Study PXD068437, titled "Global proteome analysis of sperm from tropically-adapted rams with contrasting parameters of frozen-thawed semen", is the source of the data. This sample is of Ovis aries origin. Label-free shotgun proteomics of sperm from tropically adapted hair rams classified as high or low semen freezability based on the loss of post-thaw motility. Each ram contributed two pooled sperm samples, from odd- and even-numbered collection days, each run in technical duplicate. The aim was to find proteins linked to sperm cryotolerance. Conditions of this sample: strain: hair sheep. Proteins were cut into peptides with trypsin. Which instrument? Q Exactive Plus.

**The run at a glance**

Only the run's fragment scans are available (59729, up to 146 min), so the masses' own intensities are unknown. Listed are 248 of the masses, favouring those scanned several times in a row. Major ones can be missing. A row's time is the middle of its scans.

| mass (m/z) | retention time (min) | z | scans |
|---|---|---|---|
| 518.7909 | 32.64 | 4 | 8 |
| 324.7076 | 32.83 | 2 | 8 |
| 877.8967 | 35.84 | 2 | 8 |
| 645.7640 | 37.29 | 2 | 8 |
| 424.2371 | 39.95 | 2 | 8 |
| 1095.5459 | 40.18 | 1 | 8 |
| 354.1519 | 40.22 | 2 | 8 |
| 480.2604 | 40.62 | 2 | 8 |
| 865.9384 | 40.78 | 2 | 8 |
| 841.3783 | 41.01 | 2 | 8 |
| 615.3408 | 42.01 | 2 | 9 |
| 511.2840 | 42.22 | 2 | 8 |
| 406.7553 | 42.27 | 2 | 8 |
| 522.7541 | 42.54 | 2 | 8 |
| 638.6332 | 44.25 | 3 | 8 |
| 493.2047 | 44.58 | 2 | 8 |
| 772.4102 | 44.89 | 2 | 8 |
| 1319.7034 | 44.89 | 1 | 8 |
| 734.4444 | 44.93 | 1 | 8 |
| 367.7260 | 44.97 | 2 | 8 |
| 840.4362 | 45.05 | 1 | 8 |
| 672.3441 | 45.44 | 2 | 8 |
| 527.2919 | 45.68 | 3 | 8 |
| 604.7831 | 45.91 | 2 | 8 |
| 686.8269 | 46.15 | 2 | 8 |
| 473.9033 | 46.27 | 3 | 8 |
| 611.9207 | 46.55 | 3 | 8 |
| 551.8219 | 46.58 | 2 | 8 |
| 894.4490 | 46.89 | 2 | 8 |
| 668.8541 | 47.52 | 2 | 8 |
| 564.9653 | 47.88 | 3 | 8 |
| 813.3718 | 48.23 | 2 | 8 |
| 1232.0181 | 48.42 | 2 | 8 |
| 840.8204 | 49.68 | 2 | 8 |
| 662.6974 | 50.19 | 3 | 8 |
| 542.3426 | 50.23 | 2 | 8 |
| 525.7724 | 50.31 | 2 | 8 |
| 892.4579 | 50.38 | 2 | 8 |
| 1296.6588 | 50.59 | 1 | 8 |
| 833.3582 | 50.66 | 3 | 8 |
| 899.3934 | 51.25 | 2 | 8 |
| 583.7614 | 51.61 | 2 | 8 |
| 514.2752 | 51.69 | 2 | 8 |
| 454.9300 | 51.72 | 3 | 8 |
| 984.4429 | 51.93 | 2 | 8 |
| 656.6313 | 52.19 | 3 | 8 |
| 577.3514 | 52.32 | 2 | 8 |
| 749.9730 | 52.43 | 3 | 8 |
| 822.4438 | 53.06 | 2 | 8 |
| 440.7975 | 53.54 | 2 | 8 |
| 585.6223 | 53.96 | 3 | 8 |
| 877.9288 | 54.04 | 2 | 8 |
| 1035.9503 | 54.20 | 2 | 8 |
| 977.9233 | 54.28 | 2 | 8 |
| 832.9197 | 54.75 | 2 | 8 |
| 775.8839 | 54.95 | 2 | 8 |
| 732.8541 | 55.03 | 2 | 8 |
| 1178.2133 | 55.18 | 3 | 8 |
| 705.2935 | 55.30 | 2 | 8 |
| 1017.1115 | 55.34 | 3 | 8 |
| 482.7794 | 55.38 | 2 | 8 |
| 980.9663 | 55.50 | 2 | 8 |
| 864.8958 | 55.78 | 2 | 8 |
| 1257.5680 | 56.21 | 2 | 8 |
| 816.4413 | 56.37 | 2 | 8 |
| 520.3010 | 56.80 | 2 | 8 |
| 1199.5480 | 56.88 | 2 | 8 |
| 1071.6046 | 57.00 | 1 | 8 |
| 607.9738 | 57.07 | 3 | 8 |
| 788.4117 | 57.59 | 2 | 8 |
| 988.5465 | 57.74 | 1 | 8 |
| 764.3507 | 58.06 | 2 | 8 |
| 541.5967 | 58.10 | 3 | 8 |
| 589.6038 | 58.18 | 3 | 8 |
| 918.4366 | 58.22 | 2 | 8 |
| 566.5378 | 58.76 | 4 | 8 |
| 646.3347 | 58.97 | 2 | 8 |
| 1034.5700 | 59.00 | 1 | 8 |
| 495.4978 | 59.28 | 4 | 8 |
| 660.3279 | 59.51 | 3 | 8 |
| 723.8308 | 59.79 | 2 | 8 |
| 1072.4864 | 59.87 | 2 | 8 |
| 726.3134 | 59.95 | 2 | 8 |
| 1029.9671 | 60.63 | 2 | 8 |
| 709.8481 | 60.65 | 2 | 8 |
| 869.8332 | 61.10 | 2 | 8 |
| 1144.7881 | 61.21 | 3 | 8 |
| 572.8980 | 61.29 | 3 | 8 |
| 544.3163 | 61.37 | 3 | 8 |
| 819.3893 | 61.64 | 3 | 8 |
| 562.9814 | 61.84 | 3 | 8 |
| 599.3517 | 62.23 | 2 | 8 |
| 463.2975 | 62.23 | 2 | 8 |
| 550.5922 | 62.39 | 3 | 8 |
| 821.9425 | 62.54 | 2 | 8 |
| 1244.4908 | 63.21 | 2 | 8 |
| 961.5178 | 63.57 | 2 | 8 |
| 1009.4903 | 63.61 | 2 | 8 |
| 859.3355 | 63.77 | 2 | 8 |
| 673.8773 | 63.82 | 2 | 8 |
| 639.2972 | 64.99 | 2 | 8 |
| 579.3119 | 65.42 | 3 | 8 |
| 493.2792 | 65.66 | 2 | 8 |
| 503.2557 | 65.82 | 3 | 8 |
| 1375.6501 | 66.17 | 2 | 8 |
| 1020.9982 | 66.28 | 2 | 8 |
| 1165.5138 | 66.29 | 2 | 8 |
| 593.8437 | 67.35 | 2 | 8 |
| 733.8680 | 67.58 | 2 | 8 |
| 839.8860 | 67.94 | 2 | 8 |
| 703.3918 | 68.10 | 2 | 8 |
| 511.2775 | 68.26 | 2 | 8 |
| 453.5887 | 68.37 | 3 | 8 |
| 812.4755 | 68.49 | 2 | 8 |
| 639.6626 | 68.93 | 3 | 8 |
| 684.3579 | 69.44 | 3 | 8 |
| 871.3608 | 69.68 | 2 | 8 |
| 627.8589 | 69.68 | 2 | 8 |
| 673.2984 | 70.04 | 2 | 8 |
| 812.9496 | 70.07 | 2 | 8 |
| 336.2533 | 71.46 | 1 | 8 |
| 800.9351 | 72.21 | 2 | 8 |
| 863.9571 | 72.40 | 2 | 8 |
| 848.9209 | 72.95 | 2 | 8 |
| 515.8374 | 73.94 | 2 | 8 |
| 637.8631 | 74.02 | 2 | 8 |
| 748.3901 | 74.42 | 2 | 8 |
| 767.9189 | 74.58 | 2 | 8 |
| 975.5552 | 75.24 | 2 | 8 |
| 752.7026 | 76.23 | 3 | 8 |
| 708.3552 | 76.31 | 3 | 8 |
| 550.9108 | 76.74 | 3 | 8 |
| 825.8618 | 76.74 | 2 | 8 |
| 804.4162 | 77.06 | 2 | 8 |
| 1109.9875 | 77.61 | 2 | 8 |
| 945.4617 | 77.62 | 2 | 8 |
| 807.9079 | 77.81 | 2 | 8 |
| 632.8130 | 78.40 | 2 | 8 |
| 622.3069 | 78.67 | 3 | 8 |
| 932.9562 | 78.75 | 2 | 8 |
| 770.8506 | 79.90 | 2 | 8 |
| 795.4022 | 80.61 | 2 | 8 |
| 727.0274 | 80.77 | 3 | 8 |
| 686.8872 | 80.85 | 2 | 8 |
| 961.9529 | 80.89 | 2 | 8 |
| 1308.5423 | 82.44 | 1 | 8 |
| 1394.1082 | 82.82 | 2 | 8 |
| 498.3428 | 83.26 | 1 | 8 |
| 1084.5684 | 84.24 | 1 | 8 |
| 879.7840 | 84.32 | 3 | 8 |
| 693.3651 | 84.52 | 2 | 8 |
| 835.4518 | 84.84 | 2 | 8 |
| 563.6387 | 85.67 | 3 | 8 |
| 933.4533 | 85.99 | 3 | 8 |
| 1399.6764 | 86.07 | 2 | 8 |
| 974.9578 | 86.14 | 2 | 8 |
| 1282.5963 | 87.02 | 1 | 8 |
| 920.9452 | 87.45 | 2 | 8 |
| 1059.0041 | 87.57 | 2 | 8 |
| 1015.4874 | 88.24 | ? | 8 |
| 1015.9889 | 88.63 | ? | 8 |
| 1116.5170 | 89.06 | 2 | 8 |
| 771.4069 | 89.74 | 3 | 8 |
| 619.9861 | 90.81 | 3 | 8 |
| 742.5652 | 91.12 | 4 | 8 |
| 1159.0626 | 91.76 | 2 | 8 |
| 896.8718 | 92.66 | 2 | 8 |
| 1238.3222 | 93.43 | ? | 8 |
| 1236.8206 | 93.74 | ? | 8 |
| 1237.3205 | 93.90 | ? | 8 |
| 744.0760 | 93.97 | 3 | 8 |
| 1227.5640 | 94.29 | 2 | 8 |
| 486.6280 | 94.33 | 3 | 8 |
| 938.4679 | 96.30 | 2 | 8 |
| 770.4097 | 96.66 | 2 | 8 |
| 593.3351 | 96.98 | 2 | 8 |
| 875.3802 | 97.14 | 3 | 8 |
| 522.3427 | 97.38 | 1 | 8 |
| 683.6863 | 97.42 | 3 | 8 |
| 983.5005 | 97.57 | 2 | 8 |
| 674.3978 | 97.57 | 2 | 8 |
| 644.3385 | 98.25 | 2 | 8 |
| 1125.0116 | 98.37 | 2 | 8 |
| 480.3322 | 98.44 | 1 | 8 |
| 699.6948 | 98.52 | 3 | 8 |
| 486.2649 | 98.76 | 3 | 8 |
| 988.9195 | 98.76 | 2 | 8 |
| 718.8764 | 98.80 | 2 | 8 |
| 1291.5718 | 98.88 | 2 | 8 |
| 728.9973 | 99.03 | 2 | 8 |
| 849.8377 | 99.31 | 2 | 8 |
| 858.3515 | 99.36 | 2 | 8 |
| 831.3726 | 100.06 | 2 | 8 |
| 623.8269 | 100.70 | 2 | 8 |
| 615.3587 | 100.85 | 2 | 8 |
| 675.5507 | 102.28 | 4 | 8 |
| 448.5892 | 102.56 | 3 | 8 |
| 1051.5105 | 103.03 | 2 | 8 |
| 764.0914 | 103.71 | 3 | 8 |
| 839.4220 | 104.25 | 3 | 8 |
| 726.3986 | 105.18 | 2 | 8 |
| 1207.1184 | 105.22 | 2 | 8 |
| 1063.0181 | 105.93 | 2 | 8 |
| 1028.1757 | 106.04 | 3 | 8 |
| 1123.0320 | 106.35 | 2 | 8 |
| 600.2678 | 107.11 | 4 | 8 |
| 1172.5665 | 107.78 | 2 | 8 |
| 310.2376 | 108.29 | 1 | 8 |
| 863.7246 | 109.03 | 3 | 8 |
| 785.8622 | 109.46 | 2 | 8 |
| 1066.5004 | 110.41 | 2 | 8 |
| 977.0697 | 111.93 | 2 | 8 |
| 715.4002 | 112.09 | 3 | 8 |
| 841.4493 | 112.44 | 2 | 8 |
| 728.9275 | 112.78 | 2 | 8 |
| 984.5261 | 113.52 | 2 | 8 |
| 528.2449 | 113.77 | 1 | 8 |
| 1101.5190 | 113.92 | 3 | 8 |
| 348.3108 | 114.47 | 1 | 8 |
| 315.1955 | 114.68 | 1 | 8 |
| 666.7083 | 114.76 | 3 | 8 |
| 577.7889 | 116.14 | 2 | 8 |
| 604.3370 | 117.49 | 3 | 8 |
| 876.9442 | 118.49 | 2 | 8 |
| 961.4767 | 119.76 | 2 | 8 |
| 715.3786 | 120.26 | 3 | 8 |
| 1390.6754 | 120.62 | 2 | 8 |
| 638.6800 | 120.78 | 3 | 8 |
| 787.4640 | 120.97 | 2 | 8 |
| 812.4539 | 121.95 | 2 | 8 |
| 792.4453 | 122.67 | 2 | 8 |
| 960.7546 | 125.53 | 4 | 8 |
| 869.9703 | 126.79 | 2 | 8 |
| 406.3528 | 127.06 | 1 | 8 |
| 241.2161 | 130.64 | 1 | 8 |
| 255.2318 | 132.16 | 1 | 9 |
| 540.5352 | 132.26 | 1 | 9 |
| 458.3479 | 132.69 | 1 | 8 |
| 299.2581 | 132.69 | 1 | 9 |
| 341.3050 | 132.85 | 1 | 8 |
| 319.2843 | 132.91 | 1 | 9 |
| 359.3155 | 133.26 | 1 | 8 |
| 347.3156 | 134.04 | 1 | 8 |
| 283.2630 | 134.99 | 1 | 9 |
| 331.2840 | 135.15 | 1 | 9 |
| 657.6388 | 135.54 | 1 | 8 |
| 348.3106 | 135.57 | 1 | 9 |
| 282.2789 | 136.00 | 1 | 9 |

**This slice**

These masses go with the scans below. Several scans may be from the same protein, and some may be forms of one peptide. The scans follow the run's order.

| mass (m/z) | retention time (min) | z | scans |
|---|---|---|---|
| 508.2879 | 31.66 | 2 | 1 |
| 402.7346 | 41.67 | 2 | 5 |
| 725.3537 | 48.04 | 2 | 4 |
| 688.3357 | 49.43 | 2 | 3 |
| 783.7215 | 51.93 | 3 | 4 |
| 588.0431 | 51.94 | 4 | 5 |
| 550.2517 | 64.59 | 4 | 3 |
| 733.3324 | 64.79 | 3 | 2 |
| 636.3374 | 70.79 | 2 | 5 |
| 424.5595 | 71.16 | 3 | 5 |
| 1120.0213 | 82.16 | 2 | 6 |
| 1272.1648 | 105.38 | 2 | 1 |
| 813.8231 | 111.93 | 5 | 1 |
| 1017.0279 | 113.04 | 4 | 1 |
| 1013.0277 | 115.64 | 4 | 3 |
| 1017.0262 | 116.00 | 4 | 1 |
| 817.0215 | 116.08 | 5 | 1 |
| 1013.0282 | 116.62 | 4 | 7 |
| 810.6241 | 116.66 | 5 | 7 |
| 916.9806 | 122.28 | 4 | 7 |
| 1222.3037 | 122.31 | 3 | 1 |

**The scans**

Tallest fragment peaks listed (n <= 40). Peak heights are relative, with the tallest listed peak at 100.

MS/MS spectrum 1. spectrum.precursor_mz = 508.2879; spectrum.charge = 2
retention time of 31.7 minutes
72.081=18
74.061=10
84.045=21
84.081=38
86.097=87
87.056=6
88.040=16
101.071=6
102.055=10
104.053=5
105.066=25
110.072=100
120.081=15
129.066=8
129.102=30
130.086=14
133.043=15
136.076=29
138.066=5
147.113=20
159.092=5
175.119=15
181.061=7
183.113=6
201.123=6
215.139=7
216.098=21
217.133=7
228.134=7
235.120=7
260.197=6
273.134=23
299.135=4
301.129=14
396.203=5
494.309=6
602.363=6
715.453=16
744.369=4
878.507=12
Interpreted peaks: y1 +R 175.12; y5 602.36; y6 +L 715.45; y7 +Y 878.51; b2 +HY 301.13; b3-H2O 396.20; a2 273.13; int. VT-H2O 183.11; int. VT 201.12; int. LN 228.13; imm V 72.08; imm T 74.06; imm L/I 86.10; imm N 87.06; imm H 110.07; imm Y 136.08
First choice: HYLNLVTR, 0.99
Source protein: Peptide YY (JEQ12_002688, A0A836A4Q2)

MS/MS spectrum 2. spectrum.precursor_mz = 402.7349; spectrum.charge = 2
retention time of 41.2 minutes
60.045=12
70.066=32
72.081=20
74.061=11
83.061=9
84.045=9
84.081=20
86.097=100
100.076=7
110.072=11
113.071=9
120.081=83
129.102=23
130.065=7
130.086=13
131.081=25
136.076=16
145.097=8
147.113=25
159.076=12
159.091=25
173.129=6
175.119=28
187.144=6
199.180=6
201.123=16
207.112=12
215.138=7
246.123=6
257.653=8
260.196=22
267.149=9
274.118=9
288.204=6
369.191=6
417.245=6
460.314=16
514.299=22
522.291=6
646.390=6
Interpreted peaks: y1 +K 147.11; y2 +L 260.20; y4 +SL 460.31; y5 +W 646.39; b2 +AS 159.08; y1-H2O 129.10; y1-NH3 130.09; a2 131.08; imm S 60.05; imm K-NH3 84.08; imm L/I 86.10; imm W 159.09
First choice: ASWSLLK, 0.99
Source protein: Izumo sperm-oocyte fusion 1 (IZUMO1, A0AC11C463)

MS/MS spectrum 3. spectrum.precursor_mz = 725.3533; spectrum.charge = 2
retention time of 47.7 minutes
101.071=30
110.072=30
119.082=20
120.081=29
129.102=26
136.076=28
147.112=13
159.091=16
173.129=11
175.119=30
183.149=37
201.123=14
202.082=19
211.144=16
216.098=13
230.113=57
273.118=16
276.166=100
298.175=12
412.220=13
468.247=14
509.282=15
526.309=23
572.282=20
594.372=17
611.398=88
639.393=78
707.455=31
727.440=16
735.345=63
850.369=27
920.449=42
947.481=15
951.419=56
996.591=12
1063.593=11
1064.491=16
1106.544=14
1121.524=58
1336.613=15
Interpreted peaks: y1 +R 175.12; y4 +SFY 572.28; y5 +Y 735.35; y6 +D 850.37; y7 +T 951.42; y9 +GL 1121.52; y11 +SQ 1336.61; b2 +IS 201.12; a2 173.13; int. SQG 273.12; imm Q 101.07; imm F 120.08; imm Y 136.08
First choice: ISQGLTDYSFYR, 0.99
Source protein: Izumo sperm-oocyte fusion 1 (IZUMO1, A0AC11C463)

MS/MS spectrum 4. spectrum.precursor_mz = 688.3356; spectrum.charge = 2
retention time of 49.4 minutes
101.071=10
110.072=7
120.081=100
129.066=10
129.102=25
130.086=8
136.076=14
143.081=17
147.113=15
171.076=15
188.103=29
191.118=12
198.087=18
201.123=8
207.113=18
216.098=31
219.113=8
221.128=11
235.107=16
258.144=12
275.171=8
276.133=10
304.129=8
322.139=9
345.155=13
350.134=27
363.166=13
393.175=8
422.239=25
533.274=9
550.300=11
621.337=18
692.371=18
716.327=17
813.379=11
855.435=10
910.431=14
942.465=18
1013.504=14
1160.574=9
Interpreted peaks: y1 +K 147.11; y2 +Q 275.17; y3 +F 422.24; y4 +Q 550.30; y5 +A 621.34; y6 +A 692.37; y7 +Y 855.44; y8 +S 942.47; y9 +A 1013.50; y10 +F 1160.57; b2 +NT 216.10; b3 +F 363.17; y1-H2O 129.10; y1-NH3 130.09; y2-NH3 258.14; y4-NH3 533.27; b2-H2O 198.09; b3-H2O 345.16; a2 188.10; int. AA 143.08; int. FA-CO 191.12; int. FA 219.11; int. QF 276.13; int. ASY-H2O 304.13; int. ASY 322.14; int. ASYA 393.18; imm Q 101.07; imm F 120.08; imm Y 136.08
First choice: NTFASYAAQFQK, 0.99
Source protein: Izumo sperm-oocyte fusion 1 (IZUMO1, A0AC11C463)
Probable co-eluting peptide: SFDIPPPPMDEK, 2+, precursor 686.83. Ions: b2 235.11; b3 350.13; y6 716.33; y7 813.38; y8 910.43

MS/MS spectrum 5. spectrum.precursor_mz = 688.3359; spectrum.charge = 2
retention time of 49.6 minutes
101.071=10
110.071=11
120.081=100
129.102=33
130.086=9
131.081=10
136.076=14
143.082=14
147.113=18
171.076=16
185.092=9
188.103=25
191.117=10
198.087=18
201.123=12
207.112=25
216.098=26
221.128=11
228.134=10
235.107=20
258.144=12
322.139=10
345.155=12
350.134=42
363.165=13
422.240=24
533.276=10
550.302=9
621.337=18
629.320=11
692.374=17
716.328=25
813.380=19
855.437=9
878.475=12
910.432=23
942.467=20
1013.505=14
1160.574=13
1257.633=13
The same precursor as scan 4 and at about the same time. The peaks in common include that scan's y3, y4, y5, y6, y7, y8, y9 and y10.
Interpreted peaks: y1 +K 147.11; y3 +FQ 422.24; y4 +Q 550.30; y5 +A 621.34; y6 +A 692.37; y7 +Y 855.44; y8 +S 942.47; y9 +A 1013.51; y10 +F 1160.57; b2 +NT 216.10; b3 +F 363.17; y1-H2O 129.10; y1-NH3 130.09; y2-NH3 258.14; y4-NH3 533.28; b2-H2O 198.09; b3-H2O 345.16; a2 188.10; int. AA 143.08; int. YA-CO 207.11; int. YA 235.11; int. ASY 322.14; imm Q 101.07; imm F 120.08; imm Y 136.08
First choice: NTFASYAAQFQK, 0.99
Source protein: Izumo sperm-oocyte fusion 1 (IZUMO1, A0AC11C463)

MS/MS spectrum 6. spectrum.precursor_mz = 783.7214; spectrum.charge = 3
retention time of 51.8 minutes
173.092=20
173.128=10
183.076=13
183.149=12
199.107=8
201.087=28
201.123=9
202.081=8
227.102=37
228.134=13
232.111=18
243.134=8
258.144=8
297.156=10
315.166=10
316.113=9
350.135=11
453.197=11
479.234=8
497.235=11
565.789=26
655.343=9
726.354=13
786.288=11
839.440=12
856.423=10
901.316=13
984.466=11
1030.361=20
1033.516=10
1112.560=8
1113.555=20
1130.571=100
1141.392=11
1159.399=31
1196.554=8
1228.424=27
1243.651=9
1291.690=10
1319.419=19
Interpreted peaks: y6 726.35; y7 +L 839.44; y9 +GH 1033.52; y10 +P 1130.57; y10²⁺ 565.79; y11 +L 1243.65; b2 +EA 201.09; y2-NH3 258.14; y10-H2O 1112.56; b2-H2O 183.08; b5-H2O 497.24; a2 173.09; int. SL-CO 173.13; int. SL 201.12; int. NS 202.08; int. LN 228.13; int. LE 243.13; int. LNS-H2O 297.16; int. LNS 315.17; int. EAD 316.11; int. ADY 350.14
First choice: EALNSLEADYLPGHLEANHQK, 0.90
Source protein: Izumo sperm-oocyte fusion 1 (IZUMO1, A0AC11C463)

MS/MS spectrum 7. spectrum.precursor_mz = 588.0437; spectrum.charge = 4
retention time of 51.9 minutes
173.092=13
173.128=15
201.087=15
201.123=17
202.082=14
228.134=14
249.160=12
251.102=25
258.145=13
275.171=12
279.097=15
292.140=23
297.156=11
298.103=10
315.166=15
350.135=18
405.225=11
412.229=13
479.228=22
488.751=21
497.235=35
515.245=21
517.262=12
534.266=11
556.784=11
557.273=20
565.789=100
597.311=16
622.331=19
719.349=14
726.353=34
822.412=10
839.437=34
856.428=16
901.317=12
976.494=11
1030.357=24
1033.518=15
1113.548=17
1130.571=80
The same neutral mass as scan 6, at another charge and at about the same time. Shared peaks include that scan's b2, y6, y7, y9, y10 and y10²⁺.
Interpreted peaks: y2 +QK 275.17; y3 +H 412.23; y5 +AN 597.31; y6 +E 726.35; y7 +L 839.44; y8 +H 976.49; y8²⁺ 488.75; y9 +G 1033.52; y9²⁺ 517.26; y10 +P 1130.57; y10²⁺ 565.79; y11²⁺ +L 622.33; b2 +EA 201.09; b5 +LNS 515.25; y2-NH3 258.15; y7-NH3 822.41; y10-NH3 1113.55; y10-H2O²⁺ 556.78; y10-NH3²⁺ 557.27; b5-H2O 497.24; a2 173.09; int. SL-CO 173.13; int. SL 201.12; int. NS 202.08; int. LN 228.13; int. DY-CO 251.10; int. DY 279.10; int. PGH 292.14; int. LNS-H2O 297.16; int. LNS 315.17; int. ADY 350.14; int. LPGH 405.23; int. PGHLE 534.27
First choice: EALNSLEADYLPGHLEANHQK, 0.99
Source protein: Izumo sperm-oocyte fusion 1 (IZUMO1, A0AC11C463)

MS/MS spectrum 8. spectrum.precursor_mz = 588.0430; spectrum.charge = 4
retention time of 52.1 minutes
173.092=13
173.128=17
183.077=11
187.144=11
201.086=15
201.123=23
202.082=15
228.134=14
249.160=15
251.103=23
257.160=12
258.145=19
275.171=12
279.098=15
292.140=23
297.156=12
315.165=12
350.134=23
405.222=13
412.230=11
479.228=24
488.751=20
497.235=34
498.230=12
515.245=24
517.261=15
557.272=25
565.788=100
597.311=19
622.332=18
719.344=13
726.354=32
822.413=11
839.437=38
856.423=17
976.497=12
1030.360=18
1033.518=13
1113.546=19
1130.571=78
Same neutral mass as scan 6, in a different charge state and at about the same time. The peaks in common include scan 6's b2, y6, y7, y9, y10 and y10²⁺.
Interpreted peaks: y2 +QK 275.17; y3 +H 412.23; y5 +AN 597.31; y6 +E 726.35; y7 +L 839.44; y8 +H 976.50; y8²⁺ 488.75; y9 +G 1033.52; y9²⁺ 517.26; y10 +P 1130.57; y10²⁺ 565.79; y11²⁺ +L 622.33; b2 +EA 201.09; b5 +LNS 515.25; y2-H2O 257.16; y2-NH3 258.15; y7-NH3 822.41; y10-NH3 1113.55; y10-NH3²⁺ 557.27; b2-H2O 183.08; b5-H2O 497.24; a2 173.09; int. SL-CO 173.13; int. SL 201.12; int. NS 202.08; int. LN 228.13; int. DY-CO 251.10; int. DY 279.10; int. PGH 292.14; int. LNS-H2O 297.16; int. LNS 315.17; int. ADY 350.13; int. LPGH 405.22
First choice: EALNSLEADYLPGHLEANHQK, 0.99
Source protein: Izumo sperm-oocyte fusion 1 (IZUMO1, A0AC11C463)

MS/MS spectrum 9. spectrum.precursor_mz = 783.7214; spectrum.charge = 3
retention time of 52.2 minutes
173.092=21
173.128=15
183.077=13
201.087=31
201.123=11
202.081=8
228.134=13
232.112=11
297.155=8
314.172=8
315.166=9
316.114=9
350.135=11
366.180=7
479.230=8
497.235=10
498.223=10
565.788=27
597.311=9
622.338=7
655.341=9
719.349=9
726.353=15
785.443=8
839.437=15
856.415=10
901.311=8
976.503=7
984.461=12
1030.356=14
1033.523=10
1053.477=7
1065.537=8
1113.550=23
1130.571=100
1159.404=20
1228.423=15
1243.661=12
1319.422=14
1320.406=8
Same precursor as scan 6 and at about the same time. Recurring here: scan 6's b2, y6, y7, y9, y10, y10²⁺ and y11.
Interpreted peaks: y5 597.31; y6 +E 726.35; y7 +L 839.44; y8 +H 976.50; y9 +G 1033.52; y10 +P 1130.57; y10²⁺ 565.79; y11 +L 1243.66; y11²⁺ 622.34; b2 +EA 201.09; b3 +L 314.17; y10-NH3 1113.55; b2-H2O 183.08; b5-H2O 497.24; b5-NH3 498.22; a2 173.09; int. SL-CO 173.13; int. SL 201.12; int. NS 202.08; int. LN 228.13; int. LNS-H2O 297.16; int. LNS 315.17; int. EAD 316.11; int. ADY 350.14
First choice: EALNSLEADYLPGHLEANHQK, 0.90
Source protein: Izumo sperm-oocyte fusion 1 (IZUMO1, A0AC11C463)

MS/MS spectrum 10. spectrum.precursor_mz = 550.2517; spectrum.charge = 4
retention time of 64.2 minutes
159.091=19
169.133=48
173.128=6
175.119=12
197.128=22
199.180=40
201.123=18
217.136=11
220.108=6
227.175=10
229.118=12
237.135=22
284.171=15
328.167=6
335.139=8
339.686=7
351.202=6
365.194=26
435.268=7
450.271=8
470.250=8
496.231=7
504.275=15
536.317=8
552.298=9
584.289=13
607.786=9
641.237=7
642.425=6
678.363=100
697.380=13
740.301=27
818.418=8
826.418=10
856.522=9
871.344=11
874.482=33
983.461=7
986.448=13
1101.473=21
Interpreted peaks: y2 +HK 284.17; y3 +W 470.25; y4 +N 584.29; y5 +L 697.38; y6 +E 826.42; y7 +C[Carbamidomethyl] 986.45; y8 +D 1101.47; y9²⁺ +L 607.79; b2 +VH 237.14; b3 +Q 365.19; b4 +M 496.23; b6 +ED 740.30; b7 +M 871.34; imm W 159.09
First choice: VHQMEDMILDC[Carbamidomethyl]ELNWHK, 0.99
Source protein: Izumo sperm-oocyte fusion 1 (IZUMO1, A0AC11C463)

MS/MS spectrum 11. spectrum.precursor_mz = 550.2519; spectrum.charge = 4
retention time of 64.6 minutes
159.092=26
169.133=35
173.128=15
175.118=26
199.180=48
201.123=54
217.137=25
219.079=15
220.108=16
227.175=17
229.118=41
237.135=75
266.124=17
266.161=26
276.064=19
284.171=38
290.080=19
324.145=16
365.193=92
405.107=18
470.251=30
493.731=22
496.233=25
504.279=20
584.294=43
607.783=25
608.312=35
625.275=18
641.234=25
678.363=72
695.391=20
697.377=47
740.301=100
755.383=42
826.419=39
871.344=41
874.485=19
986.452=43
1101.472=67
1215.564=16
Same precursor as scan 10 and at about the same time. Recurring here: that scan's y2, y3, y4, y5, y6, y7, y8 and y9²⁺.
Interpreted peaks: y2 +HK 284.17; y3 +W 470.25; y4 +N 584.29; y5 +L 697.38; y6 +E 826.42; y7 +C[Carbamidomethyl] 986.45; y7²⁺ 493.73; y8 +D 1101.47; y9²⁺ +L 607.78; b2 +VH 237.14; b3 +Q 365.19; b4 +M 496.23; b5 +E 625.28; b6 +D 740.30; b7 +M 871.34; y2-H2O 266.16; int. IL-CO 199.18; int. LD-CO 201.12; int. IL 227.18; int. LD 229.12; int. HQ 266.12; int. DC[Carbamidomethyl] 276.06; int. C[Carbamidomethyl]E 290.08; int. WH 324.15; int. DC[Carbamidomethyl]E 405.11; imm W 159.09
First choice: VHQMEDMILDC[Carbamidomethyl]ELNWHK, 0.99
Source protein: Izumo sperm-oocyte fusion 1 (IZUMO1, A0AC11C463)

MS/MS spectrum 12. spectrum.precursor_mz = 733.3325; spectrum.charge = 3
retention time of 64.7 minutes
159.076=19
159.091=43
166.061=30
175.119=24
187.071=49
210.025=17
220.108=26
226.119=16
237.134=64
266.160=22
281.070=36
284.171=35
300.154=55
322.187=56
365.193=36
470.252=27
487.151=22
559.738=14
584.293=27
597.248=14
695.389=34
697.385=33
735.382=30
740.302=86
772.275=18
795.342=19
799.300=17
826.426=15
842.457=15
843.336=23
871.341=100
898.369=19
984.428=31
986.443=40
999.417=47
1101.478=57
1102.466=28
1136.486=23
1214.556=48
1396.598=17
The same neutral mass as scan 10, in a different charge state. The peaks in common include scan 10's b7, y2, y3, y4, y5, y6, y7 and y8.
Interpreted peaks: y2 +HK 284.17; y3 +W 470.25; y4 +N 584.29; y5 +L 697.39; y6 +E 826.43; y7 +C[Carbamidomethyl] 986.44; y8 +D 1101.48; y9 +L 1214.56; b2 +VH 237.13; b3 +Q 365.19; b6 +MED 740.30; b7 +M 871.34; b8 +I 984.43; y2-H2O 266.16; imm W 159.09
First choice: VHQMEDMILDC[Carbamidomethyl]ELNWHK, 0.99
Source protein: Izumo sperm-oocyte fusion 1 (IZUMO1, A0AC11C463)
Probable co-eluting peptide: DALVWDTPYHTVSDC[Carbamidomethyl]DFR, 3+, precursor 732.99. Ions: y1 175.12; b2 187.07; b3 300.15; y2 322.19; y4 597.25; y6 799.30; y7 898.37; y8 999.42; y9 1136.49; y11 1396.60

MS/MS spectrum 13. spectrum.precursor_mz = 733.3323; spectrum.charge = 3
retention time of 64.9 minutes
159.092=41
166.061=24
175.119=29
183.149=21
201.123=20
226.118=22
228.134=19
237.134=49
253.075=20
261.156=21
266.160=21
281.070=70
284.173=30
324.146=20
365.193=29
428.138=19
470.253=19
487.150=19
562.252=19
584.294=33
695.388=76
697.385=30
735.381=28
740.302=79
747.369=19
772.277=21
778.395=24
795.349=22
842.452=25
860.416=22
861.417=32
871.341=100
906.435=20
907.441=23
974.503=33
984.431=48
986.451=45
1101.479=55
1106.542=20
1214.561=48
The same precursor as scan 12 and at about the same time. Shared peaks include that scan's b7, b8, y2, y3, y4, y7, y8 and y9.
Interpreted peaks: y2 +HK 284.17; y3 +W 470.25; y4 +N 584.29; y7 +C[Carbamidomethyl]EL 986.45; y8 +D 1101.48; y9 +L 1214.56; b2 +VH 237.13; b3 +Q 365.19; b6 +MED 740.30; b7 +M 871.34; b8 +I 984.43; y2-H2O 266.16; int. LN 228.13; int. WH 324.15; imm W 159.09
First choice: VHQMEDMILDC[Carbamidomethyl]ELNWHK, 0.99
Source protein: Izumo sperm-oocyte fusion 1 (IZUMO1, A0AC11C463)

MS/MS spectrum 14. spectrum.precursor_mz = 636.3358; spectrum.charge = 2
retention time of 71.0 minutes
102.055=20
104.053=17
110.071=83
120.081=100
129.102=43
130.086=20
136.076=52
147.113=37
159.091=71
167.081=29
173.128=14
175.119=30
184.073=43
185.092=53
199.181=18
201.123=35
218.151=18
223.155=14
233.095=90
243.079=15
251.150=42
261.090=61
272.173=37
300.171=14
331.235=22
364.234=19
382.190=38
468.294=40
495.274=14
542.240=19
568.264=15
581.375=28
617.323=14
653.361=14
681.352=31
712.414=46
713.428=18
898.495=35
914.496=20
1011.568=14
Interpreted peaks: y1 +K 147.11; y2 +A 218.15; y3 +L 331.24; y4 +H 468.29; y5 +L 581.38; y6 +M 712.41; y7 +W 898.50; y8 +L 1011.57; b2 +EM 261.09; y1-H2O 129.10; y1-NH3 130.09; y2-NH3 201.12; b2-H2O 243.08; b4-H2O 542.24; a1 102.06; a2 233.10; int. LH-CO 223.16; int. LH 251.15; int. LW-CO 272.17; int. LW 300.17; int. LHL 364.23; int. MLH 382.19; int. MLHL 495.27; imm M 104.05; imm H 110.07; imm W 159.09
First choice: EMLWMLHLAK, 0.99
Source protein: Izumo sperm-oocyte fusion 1 (IZUMO1, A0AC11C463)

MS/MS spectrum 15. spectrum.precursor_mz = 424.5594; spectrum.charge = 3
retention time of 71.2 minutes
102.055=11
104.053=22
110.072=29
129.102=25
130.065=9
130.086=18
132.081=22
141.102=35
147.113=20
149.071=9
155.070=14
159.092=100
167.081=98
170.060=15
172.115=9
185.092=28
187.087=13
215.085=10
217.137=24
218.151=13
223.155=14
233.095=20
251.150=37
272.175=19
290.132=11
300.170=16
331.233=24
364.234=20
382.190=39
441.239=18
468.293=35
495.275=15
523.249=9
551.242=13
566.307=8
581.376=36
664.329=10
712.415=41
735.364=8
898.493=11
The same neutral mass as scan 14, in a different charge state and at about the same time. Recurring here: scan 14's y1, y2, y3, y4, y5, y6 and y7.
Interpreted peaks: y1 +K 147.11; y2 +A 218.15; y3 +L 331.23; y4 +H 468.29; y5 +L 581.38; y6 +M 712.42; y7 +W 898.49; y7³⁺ 300.17; y1-H2O 129.10; y1-NH3 130.09; y7-NH3²⁺ 441.24; a1 102.06; a2 233.10; int. LH-CO 223.16; int. LH 251.15; int. LHL 364.23; int. MLH 382.19; int. MLHL 495.28; imm M 104.05; imm H 110.07; imm W 159.09
First choice: EMLWMLHLAK, 0.99
Source protein: Izumo sperm-oocyte fusion 1 (IZUMO1, A0AC11C463)

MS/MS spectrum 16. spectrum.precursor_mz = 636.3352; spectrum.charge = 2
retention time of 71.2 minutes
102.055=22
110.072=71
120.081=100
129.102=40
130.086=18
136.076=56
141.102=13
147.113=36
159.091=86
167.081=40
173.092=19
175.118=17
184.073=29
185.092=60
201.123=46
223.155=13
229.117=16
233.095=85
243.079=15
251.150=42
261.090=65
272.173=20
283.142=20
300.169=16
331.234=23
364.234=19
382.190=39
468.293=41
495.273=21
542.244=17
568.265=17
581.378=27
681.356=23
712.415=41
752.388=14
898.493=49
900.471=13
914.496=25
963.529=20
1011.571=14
The same neutral mass as scan 15, at another charge and at about the same time. The peaks in common include that scan's y1, y3, y4, y5, y6 and y7.
Interpreted peaks: y1 +K 147.11; y3 +LA 331.23; y4 +H 468.29; y5 +L 581.38; y6 +M 712.42; y7 +W 898.49; y8 +L 1011.57; b2 +EM 261.09; y1-H2O 129.10; y1-NH3 130.09; y2-NH3 201.12; b2-H2O 243.08; b4-H2O 542.24; a1 102.06; a2 233.10; int. LH-CO 223.16; int. LH 251.15; int. LW 300.17; int. LHL 364.23; int. MLH 382.19; int. MLHL 495.27; imm H 110.07; imm W 159.09
First choice: EMLWMLHLAK, 0.99
Source protein: Izumo sperm-oocyte fusion 1 (IZUMO1, A0AC11C463)

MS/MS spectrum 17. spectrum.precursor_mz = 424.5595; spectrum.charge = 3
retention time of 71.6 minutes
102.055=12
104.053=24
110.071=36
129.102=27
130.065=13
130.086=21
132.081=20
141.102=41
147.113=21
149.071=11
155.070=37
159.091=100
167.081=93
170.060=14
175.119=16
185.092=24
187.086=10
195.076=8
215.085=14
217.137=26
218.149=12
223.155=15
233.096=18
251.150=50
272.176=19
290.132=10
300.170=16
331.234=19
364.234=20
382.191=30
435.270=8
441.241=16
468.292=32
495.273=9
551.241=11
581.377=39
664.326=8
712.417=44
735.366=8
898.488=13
Same precursor as scan 15 and at about the same time. The peaks in common include that scan's y1, y2, y3, y4, y5, y6, y7 and y7³⁺.
Interpreted peaks: y1 +K 147.11; y2 +A 218.15; y3 +L 331.23; y4 +H 468.29; y5 +L 581.38; y6 +M 712.42; y7 +W 898.49; y7³⁺ 300.17; y1-H2O 129.10; y1-NH3 130.09; y7-NH3²⁺ 441.24; a1 102.06; a2 233.10; int. LH-CO 223.16; int. LH 251.15; int. LHL 364.23; int. MLH 382.19; int. LHLA 435.27; int. MLHL 495.27; imm M 104.05; imm H 110.07; imm W 159.09
First choice: EMLWMLHLAK, 0.99
Source protein: Izumo sperm-oocyte fusion 1 (IZUMO1, A0AC11C463)

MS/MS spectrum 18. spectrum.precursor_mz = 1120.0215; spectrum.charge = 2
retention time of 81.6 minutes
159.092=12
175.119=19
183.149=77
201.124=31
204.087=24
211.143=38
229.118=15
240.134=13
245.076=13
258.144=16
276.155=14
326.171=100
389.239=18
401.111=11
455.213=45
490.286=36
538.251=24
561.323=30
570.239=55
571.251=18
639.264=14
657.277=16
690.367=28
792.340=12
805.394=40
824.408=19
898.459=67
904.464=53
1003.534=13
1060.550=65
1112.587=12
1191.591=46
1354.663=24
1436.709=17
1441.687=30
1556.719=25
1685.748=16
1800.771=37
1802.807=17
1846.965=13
Interpreted peaks: y2 +EK 276.16; y3 +L 389.24; y4 +T 490.29; y5 +A 561.32; y6 +E 690.37; y7 +D 805.39; y8 +V 904.46; y9 +V 1003.53; y10 +G 1060.55; y11 +M 1191.59; y12 +Y 1354.66; y13 +S 1441.69; y14 +D 1556.72; y15 +E 1685.75; y16 +D 1800.77; b2 +DL 229.12; b3 +P 326.17; y2-H2O 258.14; a2 201.12; int. LP-CO 183.15; int. LP 211.14; int. DE 245.08; int. PIDE 455.21; int. PIDED 570.24; int. PIDEDS 657.28
First choice: DLPIDEDSYMGVVDEATLEK, 0.99
Source protein: Izumo sperm-oocyte fusion 1 (IZUMO1, A0AC11C463)

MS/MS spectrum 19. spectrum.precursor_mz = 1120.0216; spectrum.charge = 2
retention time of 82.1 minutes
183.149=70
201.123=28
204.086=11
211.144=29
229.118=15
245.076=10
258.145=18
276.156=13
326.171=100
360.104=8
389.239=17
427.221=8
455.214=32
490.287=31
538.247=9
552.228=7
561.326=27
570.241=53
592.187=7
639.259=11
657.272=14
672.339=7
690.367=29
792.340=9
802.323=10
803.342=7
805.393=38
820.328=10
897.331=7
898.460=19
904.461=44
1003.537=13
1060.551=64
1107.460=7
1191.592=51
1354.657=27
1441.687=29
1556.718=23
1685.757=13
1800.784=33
The same precursor as scan 18 and at about the same time. Shared peaks include scan 18's y9, y10, y11, y12, y13, y14, y15 and y16.
Interpreted peaks: y2 +EK 276.16; y3 +L 389.24; y4 +T 490.29; y5 +A 561.33; y6 +E 690.37; y7 +D 805.39; y8 +V 904.46; y9 +V 1003.54; y10 +G 1060.55; y11 +M 1191.59; y12 +Y 1354.66; y13 +S 1441.69; y14 +D 1556.72; y15 +E 1685.76; y16 +D 1800.78; b2 +DL 229.12; b3 +P 326.17; y2-H2O 258.15; a2 201.12; int. LP-CO 183.15; int. LP 211.14; int. DE 245.08; int. DED 360.10; int. PIDE 455.21; int. PIDED 570.24; int. PIDEDS 657.27
First choice: DLPIDEDSYMGVVDEATLEK, 0.99
Source protein: Izumo sperm-oocyte fusion 1 (IZUMO1, A0AC11C463)

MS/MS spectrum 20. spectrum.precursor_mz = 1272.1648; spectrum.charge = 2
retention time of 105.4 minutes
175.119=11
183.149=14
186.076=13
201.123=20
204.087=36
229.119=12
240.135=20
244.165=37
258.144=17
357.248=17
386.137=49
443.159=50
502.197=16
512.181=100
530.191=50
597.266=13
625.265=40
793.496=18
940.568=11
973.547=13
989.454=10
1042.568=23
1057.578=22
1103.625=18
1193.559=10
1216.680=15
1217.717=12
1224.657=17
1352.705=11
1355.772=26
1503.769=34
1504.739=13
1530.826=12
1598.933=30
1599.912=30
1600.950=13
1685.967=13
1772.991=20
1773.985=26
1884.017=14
Interpreted peaks: y2 +PK 244.17; y3 +L 357.25; y7 793.50; y8 +F 940.57; y9 +Y 1103.63; y14 1598.93; y15 +S 1685.97; y16 +S 1772.99; b3 +C[Pyro-carbamidomethyl]EL 386.14; b4 +G 443.16; b5 +S 530.19; y17-NH3 1884.02; y19-NH3²⁺ 1042.57; b5-H2O 512.18; b6-H2O 625.27; a5 502.20; int. SI 201.12; int. LGS-H2O 240.14; int. LGS 258.14; y16+i 1773.99
First choice: C[Pyro-carbamidomethyl]ELGSIQSSPATIIYFHVTVLPK, 0.70
Source protein: Izumo sperm-oocyte fusion 1 (IZUMO1, A0AC11C463), if the peptide is right

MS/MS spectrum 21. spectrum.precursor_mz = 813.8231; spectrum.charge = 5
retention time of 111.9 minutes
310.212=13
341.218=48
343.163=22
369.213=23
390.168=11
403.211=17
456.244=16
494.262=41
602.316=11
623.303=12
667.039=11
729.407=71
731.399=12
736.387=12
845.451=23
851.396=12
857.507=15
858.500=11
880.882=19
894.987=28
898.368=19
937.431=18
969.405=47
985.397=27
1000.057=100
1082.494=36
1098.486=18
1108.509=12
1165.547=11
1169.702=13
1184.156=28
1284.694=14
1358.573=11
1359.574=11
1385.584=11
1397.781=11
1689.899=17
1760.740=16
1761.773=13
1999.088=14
Interpreted peaks: y3 +PMR 403.21; y6 +PTK 729.41; y7 +K 857.51; y11 1284.69; y12 +L 1397.78; y14 +YE 1689.90; y14²⁺ 845.45; y15²⁺ +V 894.99; y17 +PI 1999.09; y17²⁺ 1000.06; y17³⁺ 667.04; y21²⁺ 1184.16; b8 898.37; b9 +A 969.41; b10 +I 1082.49; b12 +M[Oxidation]E 1358.57; int. PIV 310.21; int. LNL 341.22; int. LPTG 369.21; int. IM[Oxidation]E 390.17; int. PIVYE 602.32; b12+i 1359.57
First choice: HLEGMSDQAIM[Oxidation]ELNLPTGIPIVYELDQALKPTKPMR, 0.90
Source protein: Phosphoglycerate mutase (JEQ12_008136, A0A835ZX50)

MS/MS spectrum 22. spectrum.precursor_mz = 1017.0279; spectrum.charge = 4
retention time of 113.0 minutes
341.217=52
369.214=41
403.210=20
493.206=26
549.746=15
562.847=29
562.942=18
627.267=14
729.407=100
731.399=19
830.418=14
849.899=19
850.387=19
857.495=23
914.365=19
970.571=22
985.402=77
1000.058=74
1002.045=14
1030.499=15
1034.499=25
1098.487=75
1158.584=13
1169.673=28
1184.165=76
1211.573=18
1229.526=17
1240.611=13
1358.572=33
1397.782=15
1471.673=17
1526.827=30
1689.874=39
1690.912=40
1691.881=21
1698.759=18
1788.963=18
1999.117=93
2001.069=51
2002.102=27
Same neutral mass as scan 21, in a different charge state. A modification may sit on another residue here, which would move the fragments between the two sites. The peaks in common include that scan's y3, y6, y7, y12, y14, y17, y17²⁺ and y21²⁺.
Interpreted peaks: y3 +PMR 403.21; y6 +PTK 729.41; y7 +K 857.50; y8 +L 970.57; y10 +QA 1169.67; y12 +LD 1397.78; y13 +E 1526.83; y14 +Y 1689.87; y15 +V 1788.96; y17 +PI 1999.12; y17²⁺ 1000.06; y21²⁺ 1184.17; b8 914.37; b9 +A 985.40; b9²⁺ 493.21; b10 +I 1098.49; b10²⁺ 549.75; b11 +M 1229.53; b12 +E 1358.57; b13 +L 1471.67; b15 +NL 1698.76; b15²⁺ 849.90; int. LNL 341.22; int. LPTG 369.21
First choice: HLEGM[Oxidation]SDQAIMELNLPTGIPIVYELDQALKPTKPMR, 0.90
Source protein: Phosphoglycerate mutase (JEQ12_008136, A0A835ZX50)

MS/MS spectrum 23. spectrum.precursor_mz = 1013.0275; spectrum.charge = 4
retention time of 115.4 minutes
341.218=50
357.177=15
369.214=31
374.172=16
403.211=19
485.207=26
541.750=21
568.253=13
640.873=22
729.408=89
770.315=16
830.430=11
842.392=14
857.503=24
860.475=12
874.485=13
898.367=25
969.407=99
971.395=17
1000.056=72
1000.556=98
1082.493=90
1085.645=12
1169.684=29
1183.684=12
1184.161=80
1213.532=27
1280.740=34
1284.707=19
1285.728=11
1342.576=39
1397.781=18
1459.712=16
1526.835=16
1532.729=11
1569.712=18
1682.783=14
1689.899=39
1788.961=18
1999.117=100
Relative to scan 21, the neutral mass is about 16.00 Da lighter. The peaks in common include that scan's y6, y7, y11, y12, y14, y17, y17²⁺ and y21²⁺. Moved by the same mass: that scan's b12 to 1342.58.
Interpreted peaks: y3 +PMR 403.21; y6 +PTK 729.41; y7 +K 857.50; y10 +QAL 1169.68; y11 +D 1284.71; y12 +L 1397.78; y13 +E 1526.84; y14 +Y 1689.90; y15 +V 1788.96; y17 +PI 1999.12; y17²⁺ 1000.06; y21²⁺ 1184.16; b5 568.25; b7 +SD 770.32; b8 +Q 898.37; b9 +A 969.41; b9²⁺ 485.21; b10 +I 1082.49; b10²⁺ 541.75; b11 +M 1213.53; b12 +E 1342.58; b14 +LN 1569.71; b15 +L 1682.78; int. LNL 341.22; int. ELN 357.18; int. LPTG 369.21; int. IME 374.17; y17²⁺+i 1000.56
First choice: HLEGMSDQAIMELNLPTGIPIVYELDQALKPTKPMR, 0.99
Source protein: Phosphoglycerate mutase (JEQ12_008136, A0A835ZX50)

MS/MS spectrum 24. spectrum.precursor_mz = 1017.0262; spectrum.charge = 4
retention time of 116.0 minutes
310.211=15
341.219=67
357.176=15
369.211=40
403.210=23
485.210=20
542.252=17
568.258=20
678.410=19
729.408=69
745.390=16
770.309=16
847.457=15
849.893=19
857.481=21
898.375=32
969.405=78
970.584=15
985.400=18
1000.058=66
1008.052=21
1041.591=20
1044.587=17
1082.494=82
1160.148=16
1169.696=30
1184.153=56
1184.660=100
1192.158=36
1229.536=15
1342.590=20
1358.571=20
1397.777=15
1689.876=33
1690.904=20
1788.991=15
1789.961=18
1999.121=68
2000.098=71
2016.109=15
The same neutral mass as scan 21, in a different charge state, but 4 min later. Recurring here: that scan's b12, y3, y6, y12, y14, y17, y17²⁺ and y21²⁺.
Interpreted peaks: y3 +PMR 403.21; y6 +PTK 729.41; y8 +LK 970.58; y10 +QA 1169.70; y12 +LD 1397.78; y14 +YE 1689.88; y15 +V 1788.99; y17 +PI 1999.12; y17²⁺ 1000.06; y21²⁺ 1184.15; b5 568.26; b7 +SD 770.31; b8 +Q 898.38; b9 +A 969.41; b9²⁺ 485.21; b10 +I 1082.49; b11 +M[Oxidation] 1229.54; b12 +E 1358.57; b15²⁺ +LNL 849.89; int. PIV 310.21; int. LNL 341.22; int. ELN 357.18; int. LPTG 369.21; y21²⁺+i 1184.66
First choice: HLEGMSDQAIM[Oxidation]ELNLPTGIPIVYELDQALKPTKPMR, 0.90
Source protein: Phosphoglycerate mutase (JEQ12_008136, A0A835ZX50)

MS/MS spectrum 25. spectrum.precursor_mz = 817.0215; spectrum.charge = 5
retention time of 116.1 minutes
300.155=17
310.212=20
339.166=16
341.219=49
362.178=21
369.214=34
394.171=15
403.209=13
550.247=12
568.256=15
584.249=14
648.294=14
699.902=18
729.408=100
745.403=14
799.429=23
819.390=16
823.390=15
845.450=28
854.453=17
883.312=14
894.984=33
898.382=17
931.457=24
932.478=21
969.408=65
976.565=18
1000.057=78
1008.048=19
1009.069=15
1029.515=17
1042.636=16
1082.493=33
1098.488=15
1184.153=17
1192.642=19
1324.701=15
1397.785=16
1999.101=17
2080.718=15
Compared with scan 22, the neutral mass is about 15.99 Da heavier. The peaks in common include that scan's b10, y3, y6, y12, y17, y17²⁺ and y21²⁺.
Interpreted peaks: y3 +PMR 403.21; y6 +PTK 729.41; y12 1397.79; y14²⁺ +YE 845.45; y15²⁺ +V 894.98; y17 +PI 1999.10; y17²⁺ 1000.06; y21²⁺ 1184.15; b5 584.25; b10 1098.49; b3-H2O 362.18; int. LEG 300.16; int. PIV 310.21; int. LNL 341.22; int. LPTG 369.21
First choice: HLEGM[Oxidation]SDQAIM[Oxidation]ELNLPTGIPIVYELDQALKPTKPMR, 0.70; else HLEGMSDQAIM[Oxidation]ELNLP[Oxidation]TGIPIVYELDQALKPTKPMR, 0.20
Same sequence; the site is what is uncertain.
Source protein: Phosphoglycerate mutase (JEQ12_008136, A0A835ZX50)

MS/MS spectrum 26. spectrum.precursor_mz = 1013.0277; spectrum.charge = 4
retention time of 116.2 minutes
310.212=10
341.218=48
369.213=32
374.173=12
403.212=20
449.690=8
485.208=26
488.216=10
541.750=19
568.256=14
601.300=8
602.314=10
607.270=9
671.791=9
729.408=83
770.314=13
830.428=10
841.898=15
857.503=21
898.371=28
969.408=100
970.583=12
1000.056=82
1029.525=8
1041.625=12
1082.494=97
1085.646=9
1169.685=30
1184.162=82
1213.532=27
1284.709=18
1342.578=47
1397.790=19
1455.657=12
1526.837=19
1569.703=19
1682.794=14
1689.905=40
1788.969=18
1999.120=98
The same precursor as scan 23. Recurring here: scan 23's y11, y12, y13, y14, y15, y17, y17²⁺ and y21²⁺.
Interpreted peaks: y3 +PMR 403.21; y6 +PTK 729.41; y7 +K 857.50; y8 +L 970.58; y9 +A 1041.63; y10 +Q 1169.69; y11 +D 1284.71; y12 +L 1397.79; y13 +E 1526.84; y14 +Y 1689.91; y15 +V 1788.97; y17 +PI 1999.12; y17²⁺ 1000.06; y21²⁺ 1184.16; b5 568.26; b7 +SD 770.31; b8 +Q 898.37; b8²⁺ 449.69; b9 +A 969.41; b9²⁺ 485.21; b10 +I 1082.49; b10²⁺ 541.75; b11 +M 1213.53; b11²⁺ 607.27; b12 +E 1342.58; b12²⁺ 671.79; b13 +L 1455.66; b14 +N 1569.70; b15 +L 1682.79; b15²⁺ 841.90; int. PIV 310.21; int. LNL 341.22; int. LPTG 369.21; int. IME 374.17; int. MELN 488.22; int. PIVYE 602.31
First choice: HLEGMSDQAIMELNLPTGIPIVYELDQALKPTKPMR, 0.99
Source protein: Phosphoglycerate mutase (JEQ12_008136, A0A835ZX50)

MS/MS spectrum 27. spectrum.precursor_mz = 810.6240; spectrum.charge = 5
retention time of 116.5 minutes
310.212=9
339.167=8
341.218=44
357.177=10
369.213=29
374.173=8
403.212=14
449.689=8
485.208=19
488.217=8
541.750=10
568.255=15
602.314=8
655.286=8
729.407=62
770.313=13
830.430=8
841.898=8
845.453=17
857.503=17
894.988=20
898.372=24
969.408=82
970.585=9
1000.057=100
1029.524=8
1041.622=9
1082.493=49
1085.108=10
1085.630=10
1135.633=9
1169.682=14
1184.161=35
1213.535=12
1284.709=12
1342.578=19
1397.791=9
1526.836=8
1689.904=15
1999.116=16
Same neutral mass as scan 26, in a different charge state and at about the same time. The peaks in common include that scan's y10, y11, y12, y13, y14, y17, y17²⁺ and y21²⁺.
Interpreted peaks: y3 +PMR 403.21; y6 +PTK 729.41; y7 +K 857.50; y8 +L 970.59; y9 +A 1041.62; y10 +Q 1169.68; y11 +D 1284.71; y12 +L 1397.79; y13 +E 1526.84; y14 +Y 1689.90; y14²⁺ 845.45; y15²⁺ +V 894.99; y17 +PI 1999.12; y17²⁺ 1000.06; y19²⁺ +GI 1085.11; y20²⁺ +T 1135.63; y21²⁺ +P 1184.16; b5 568.26; b6 +S 655.29; b7 +D 770.31; b8 +Q 898.37; b8²⁺ 449.69; b9 +A 969.41; b9²⁺ 485.21; b10 +I 1082.49; b10²⁺ 541.75; b11 +M 1213.54; b12 +E 1342.58; b15²⁺ +LNL 841.90; int. PIV 310.21; int. ELN-H2O 339.17; int. LNL 341.22; int. ELN 357.18; int. LPTG 369.21; int. IME 374.17; int. MELN 488.22; int. PIVYE 602.31
First choice: HLEGMSDQAIMELNLPTGIPIVYELDQALKPTKPMR, 0.99
Source protein: Phosphoglycerate mutase (JEQ12_008136, A0A835ZX50)

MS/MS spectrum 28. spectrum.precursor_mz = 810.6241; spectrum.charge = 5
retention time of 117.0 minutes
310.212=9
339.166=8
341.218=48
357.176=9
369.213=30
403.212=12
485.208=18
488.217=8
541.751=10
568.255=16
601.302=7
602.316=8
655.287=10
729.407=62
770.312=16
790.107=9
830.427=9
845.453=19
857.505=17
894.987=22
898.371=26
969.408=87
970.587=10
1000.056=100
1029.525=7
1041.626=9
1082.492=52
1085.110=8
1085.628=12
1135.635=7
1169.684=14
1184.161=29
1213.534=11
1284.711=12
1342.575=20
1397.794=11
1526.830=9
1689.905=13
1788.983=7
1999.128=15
The same precursor as scan 27. Recurring here: scan 27's y13, y14, y14²⁺, y15²⁺, y17²⁺, y19²⁺, y20²⁺ and y21²⁺.
Interpreted peaks: y3 +PMR 403.21; y6 +PTK 729.41; y7 +K 857.51; y8 +L 970.59; y9 +A 1041.63; y10 +Q 1169.68; y11 +D 1284.71; y12 +L 1397.79; y13 +E 1526.83; y14 +Y 1689.91; y14²⁺ 845.45; y15 +V 1788.98; y15²⁺ 894.99; y17²⁺ +PI 1000.06; y19²⁺ +GI 1085.11; y20²⁺ +T 1135.64; y21²⁺ +P 1184.16; b5 568.26; b6 +S 655.29; b7 +D 770.31; b8 +Q 898.37; b9 +A 969.41; b9²⁺ 485.21; b10 +I 1082.49; b10²⁺ 541.75; b11 +M 1213.53; b12 +E 1342.58; int. PIV 310.21; int. ELN-H2O 339.17; int. LNL 341.22; int. ELN 357.18; int. LPTG 369.21; int. MELN 488.22; int. PIVYE 602.32
First choice: HLEGMSDQAIMELNLPTGIPIVYELDQALKPTKPMR, 0.99
Source protein: Phosphoglycerate mutase (JEQ12_008136, A0A835ZX50)

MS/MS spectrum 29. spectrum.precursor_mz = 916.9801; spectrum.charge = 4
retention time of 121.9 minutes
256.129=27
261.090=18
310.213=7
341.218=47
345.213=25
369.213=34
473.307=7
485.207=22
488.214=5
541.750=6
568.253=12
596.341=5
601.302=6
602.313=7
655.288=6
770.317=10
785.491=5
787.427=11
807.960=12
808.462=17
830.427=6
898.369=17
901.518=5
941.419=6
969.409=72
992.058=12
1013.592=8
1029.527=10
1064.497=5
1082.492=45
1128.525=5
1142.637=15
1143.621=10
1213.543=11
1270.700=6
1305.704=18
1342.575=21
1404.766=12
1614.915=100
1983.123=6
Compared with scan 23, this peptide measures about 384.19 Da lighter. The peaks in common include that scan's b7, b8, b9, b9²⁺, b10, b10²⁺, b11 and b12. Moved by the same mass: that scan's y6 to 345.21 (y3 here), y7 to 473.31 (y4 here), y10 to 785.49 (y7 here), y12 to 1013.59 (y9 here), y13 to 1142.64 (y10 here).
Interpreted peaks: y3 +PTK 345.21; y4 +K 473.31; y7 +QAL 785.49; y9 +LD 1013.59; y10 +E 1142.64; y11 +Y 1305.70; y12 +V 1404.77; y14 +PI 1614.92; y14²⁺ 807.96; y18 1983.12; y18²⁺ 992.06; b5 568.25; b6 +S 655.29; b7 +D 770.32; b8 +Q 898.37; b9 +A 969.41; b9²⁺ 485.21; b10 +I 1082.49; b10²⁺ 541.75; b11 +M 1213.54; b12 +E 1342.58; b10-H2O 1064.50; a9 941.42; int. PTG 256.13; int. ME 261.09; int. PIV 310.21; int. LNL 341.22; int. LPTG 369.21; int. MELN 488.21; y14²⁺+i 808.46
First choice: HLEGMSDQAIMELNLPTGIPIVYELDQALKPTK, 0.99
Source protein: Phosphoglycerate mutase (JEQ12_008136, A0A835ZX50)

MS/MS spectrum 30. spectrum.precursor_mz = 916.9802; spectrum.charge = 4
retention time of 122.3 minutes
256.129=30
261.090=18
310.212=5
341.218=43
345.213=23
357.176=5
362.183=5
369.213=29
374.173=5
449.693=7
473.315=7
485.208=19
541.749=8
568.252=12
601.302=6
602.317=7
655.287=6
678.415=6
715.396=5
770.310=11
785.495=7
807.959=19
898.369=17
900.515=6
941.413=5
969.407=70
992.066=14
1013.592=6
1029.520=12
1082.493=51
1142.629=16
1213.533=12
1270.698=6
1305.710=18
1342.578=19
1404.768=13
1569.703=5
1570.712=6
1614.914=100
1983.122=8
Same precursor as scan 29 and at about the same time. The peaks in common include scan 29's y9, y10, y11, y12, y14, y14²⁺, y18 and y18²⁺.
Interpreted peaks: y3 +PTK 345.21; y4 +K 473.32; y7 +QAL 785.50; y8 +D 900.52; y9 +L 1013.59; y10 +E 1142.63; y11 +Y 1305.71; y12 +V 1404.77; y14 +PI 1614.91; y14²⁺ 807.96; y18 1983.12; y18²⁺ 992.07; b5 568.25; b6 +S 655.29; b7 +D 770.31; b8 +Q 898.37; b8²⁺ 449.69; b9 +A 969.41; b9²⁺ 485.21; b10 +I 1082.49; b10²⁺ 541.75; b11 +M 1213.53; b12 +E 1342.58; b14 +LN 1569.70; b3-H2O 362.18; a9 941.41; int. PTG 256.13; int. ME 261.09; int. PIV 310.21; int. LNL 341.22; int. ELN 357.18; int. LPTG 369.21; int. IME 374.17; int. PIVYE 602.32; b14+i 1570.71
First choice: HLEGMSDQAIMELNLPTGIPIVYELDQALKPTK, 0.99
Source protein: Phosphoglycerate mutase (JEQ12_008136, A0A835ZX50)

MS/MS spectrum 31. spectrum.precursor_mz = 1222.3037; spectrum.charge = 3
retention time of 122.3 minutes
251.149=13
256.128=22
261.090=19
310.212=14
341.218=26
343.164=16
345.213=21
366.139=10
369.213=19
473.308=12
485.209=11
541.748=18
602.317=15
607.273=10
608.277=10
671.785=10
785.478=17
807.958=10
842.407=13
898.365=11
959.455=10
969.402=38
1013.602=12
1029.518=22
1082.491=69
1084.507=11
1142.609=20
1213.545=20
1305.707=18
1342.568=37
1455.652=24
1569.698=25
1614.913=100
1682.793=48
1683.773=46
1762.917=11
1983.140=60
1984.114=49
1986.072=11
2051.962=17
The same neutral mass as scan 29, at another charge and at about the same time. Recurring here: scan 29's y3, y4, y7, y9, y11, y14, y14²⁺ and y18.
Interpreted peaks: y3 +PTK 345.21; y4 +K 473.31; y7 +QAL 785.48; y9 +LD 1013.60; y11 +YE 1305.71; y14 +PIV 1614.91; y14²⁺ 807.96; y18 1983.14; b2 +HL 251.15; b8 898.37; b9 +A 969.40; b9²⁺ 485.21; b10 +I 1082.49; b10²⁺ 541.75; b11 +M 1213.55; b11²⁺ 607.27; b12 +E 1342.57; b12²⁺ 671.79; b13 +L 1455.65; b14 +N 1569.70; b15 +L 1682.79; int. PTG 256.13; int. ME 261.09; int. PIV 310.21; int. LNL 341.22; int. LPTG 369.21; int. PIVYE 602.32
First choice: HLEGMSDQAIMELNLPTGIPIVYELDQALKPTK, 0.90
Source protein: Phosphoglycerate mutase (JEQ12_008136, A0A835ZX50)

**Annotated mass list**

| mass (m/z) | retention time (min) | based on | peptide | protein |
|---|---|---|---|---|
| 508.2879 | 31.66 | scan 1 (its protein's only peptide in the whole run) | HYLNLVTR | Peptide YY (A0A836A4Q2) (rests on one peptide) |
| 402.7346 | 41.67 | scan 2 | ASWSLLK | IZUMO1 |
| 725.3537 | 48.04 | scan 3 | ISQGLTDYSFYR | IZUMO1 |
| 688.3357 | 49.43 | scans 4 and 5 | NTFASYAAQFQK | IZUMO1 |
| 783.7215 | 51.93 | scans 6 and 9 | EALNSLEADYLPGHLEANHQK | IZUMO1 |
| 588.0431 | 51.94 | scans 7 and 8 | EALNSLEADYLPGHLEANHQK | IZUMO1 |
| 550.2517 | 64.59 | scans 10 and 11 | VHQMEDMILDC[Carbamidomethyl]ELNWHK | IZUMO1 |
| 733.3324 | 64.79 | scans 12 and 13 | VHQMEDMILDC[Carbamidomethyl]ELNWHK | IZUMO1 |
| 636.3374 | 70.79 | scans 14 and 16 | EMLWMLHLAK | IZUMO1 |
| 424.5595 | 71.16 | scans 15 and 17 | EMLWMLHLAK | IZUMO1 |
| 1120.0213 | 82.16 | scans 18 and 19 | DLPIDEDSYMGVVDEATLEK | IZUMO1 |
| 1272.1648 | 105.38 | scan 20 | C[Pyro-carbamidomethyl]ELGSIQSSPATIIYFHVTVLPK (uncertain) | IZUMO1, if the peptide is right |
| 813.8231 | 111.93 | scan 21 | HLEGMSDQAIM[Oxidation]ELNLPTGIPIVYELDQALKPTKPMR | Phosphoglycerate mutase (A0A835ZX50) |
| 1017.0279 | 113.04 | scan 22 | HLEGM[Oxidation]SDQAIMELNLPTGIPIVYELDQALKPTKPMR | Phosphoglycerate mutase (A0A835ZX50) |
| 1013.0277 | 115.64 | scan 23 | HLEGMSDQAIMELNLPTGIPIVYELDQALKPTKPMR | Phosphoglycerate mutase (A0A835ZX50) |
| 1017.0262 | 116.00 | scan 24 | HLEGMSDQAIM[Oxidation]ELNLPTGIPIVYELDQALKPTKPMR | Phosphoglycerate mutase (A0A835ZX50) |
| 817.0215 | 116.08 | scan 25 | HLEGM[Oxidation]SDQAIM[Oxidation]ELNLPTGIPIVYELDQALKPTKPMR (site uncertain) | Phosphoglycerate mutase (A0A835ZX50) |
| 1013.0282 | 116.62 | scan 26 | HLEGMSDQAIMELNLPTGIPIVYELDQALKPTKPMR | Phosphoglycerate mutase (A0A835ZX50) |
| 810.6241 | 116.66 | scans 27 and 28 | HLEGMSDQAIMELNLPTGIPIVYELDQALKPTKPMR | Phosphoglycerate mutase (A0A835ZX50) |
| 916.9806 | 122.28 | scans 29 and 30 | HLEGMSDQAIMELNLPTGIPIVYELDQALKPTK | Phosphoglycerate mutase (A0A835ZX50) |
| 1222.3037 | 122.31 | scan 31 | HLEGMSDQAIMELNLPTGIPIVYELDQALKPTK | Phosphoglycerate mutase (A0A835ZX50) |

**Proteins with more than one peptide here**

- Scans 2, 3, 4, 5, 6, 7, 8, 9, 10, 11, 12, 13, 14, 15, 16, 17, 18 and 19: 7 peptides of Izumo sperm-oocyte fusion 1 (IZUMO1, A0AC11C463). These scans cover residues 32-52, 67-93, 111-132 and 173-201 of its 344 residues. Scan 20 may belong here too.
- Scans 21, 22, 23, 24, 25, 26, 27, 28, 29, 30 and 31: 2 peptides of Phosphoglycerate mutase (JEQ12_008136, A0A835ZX50). These scans cover residues 196-231 of its 253 residues.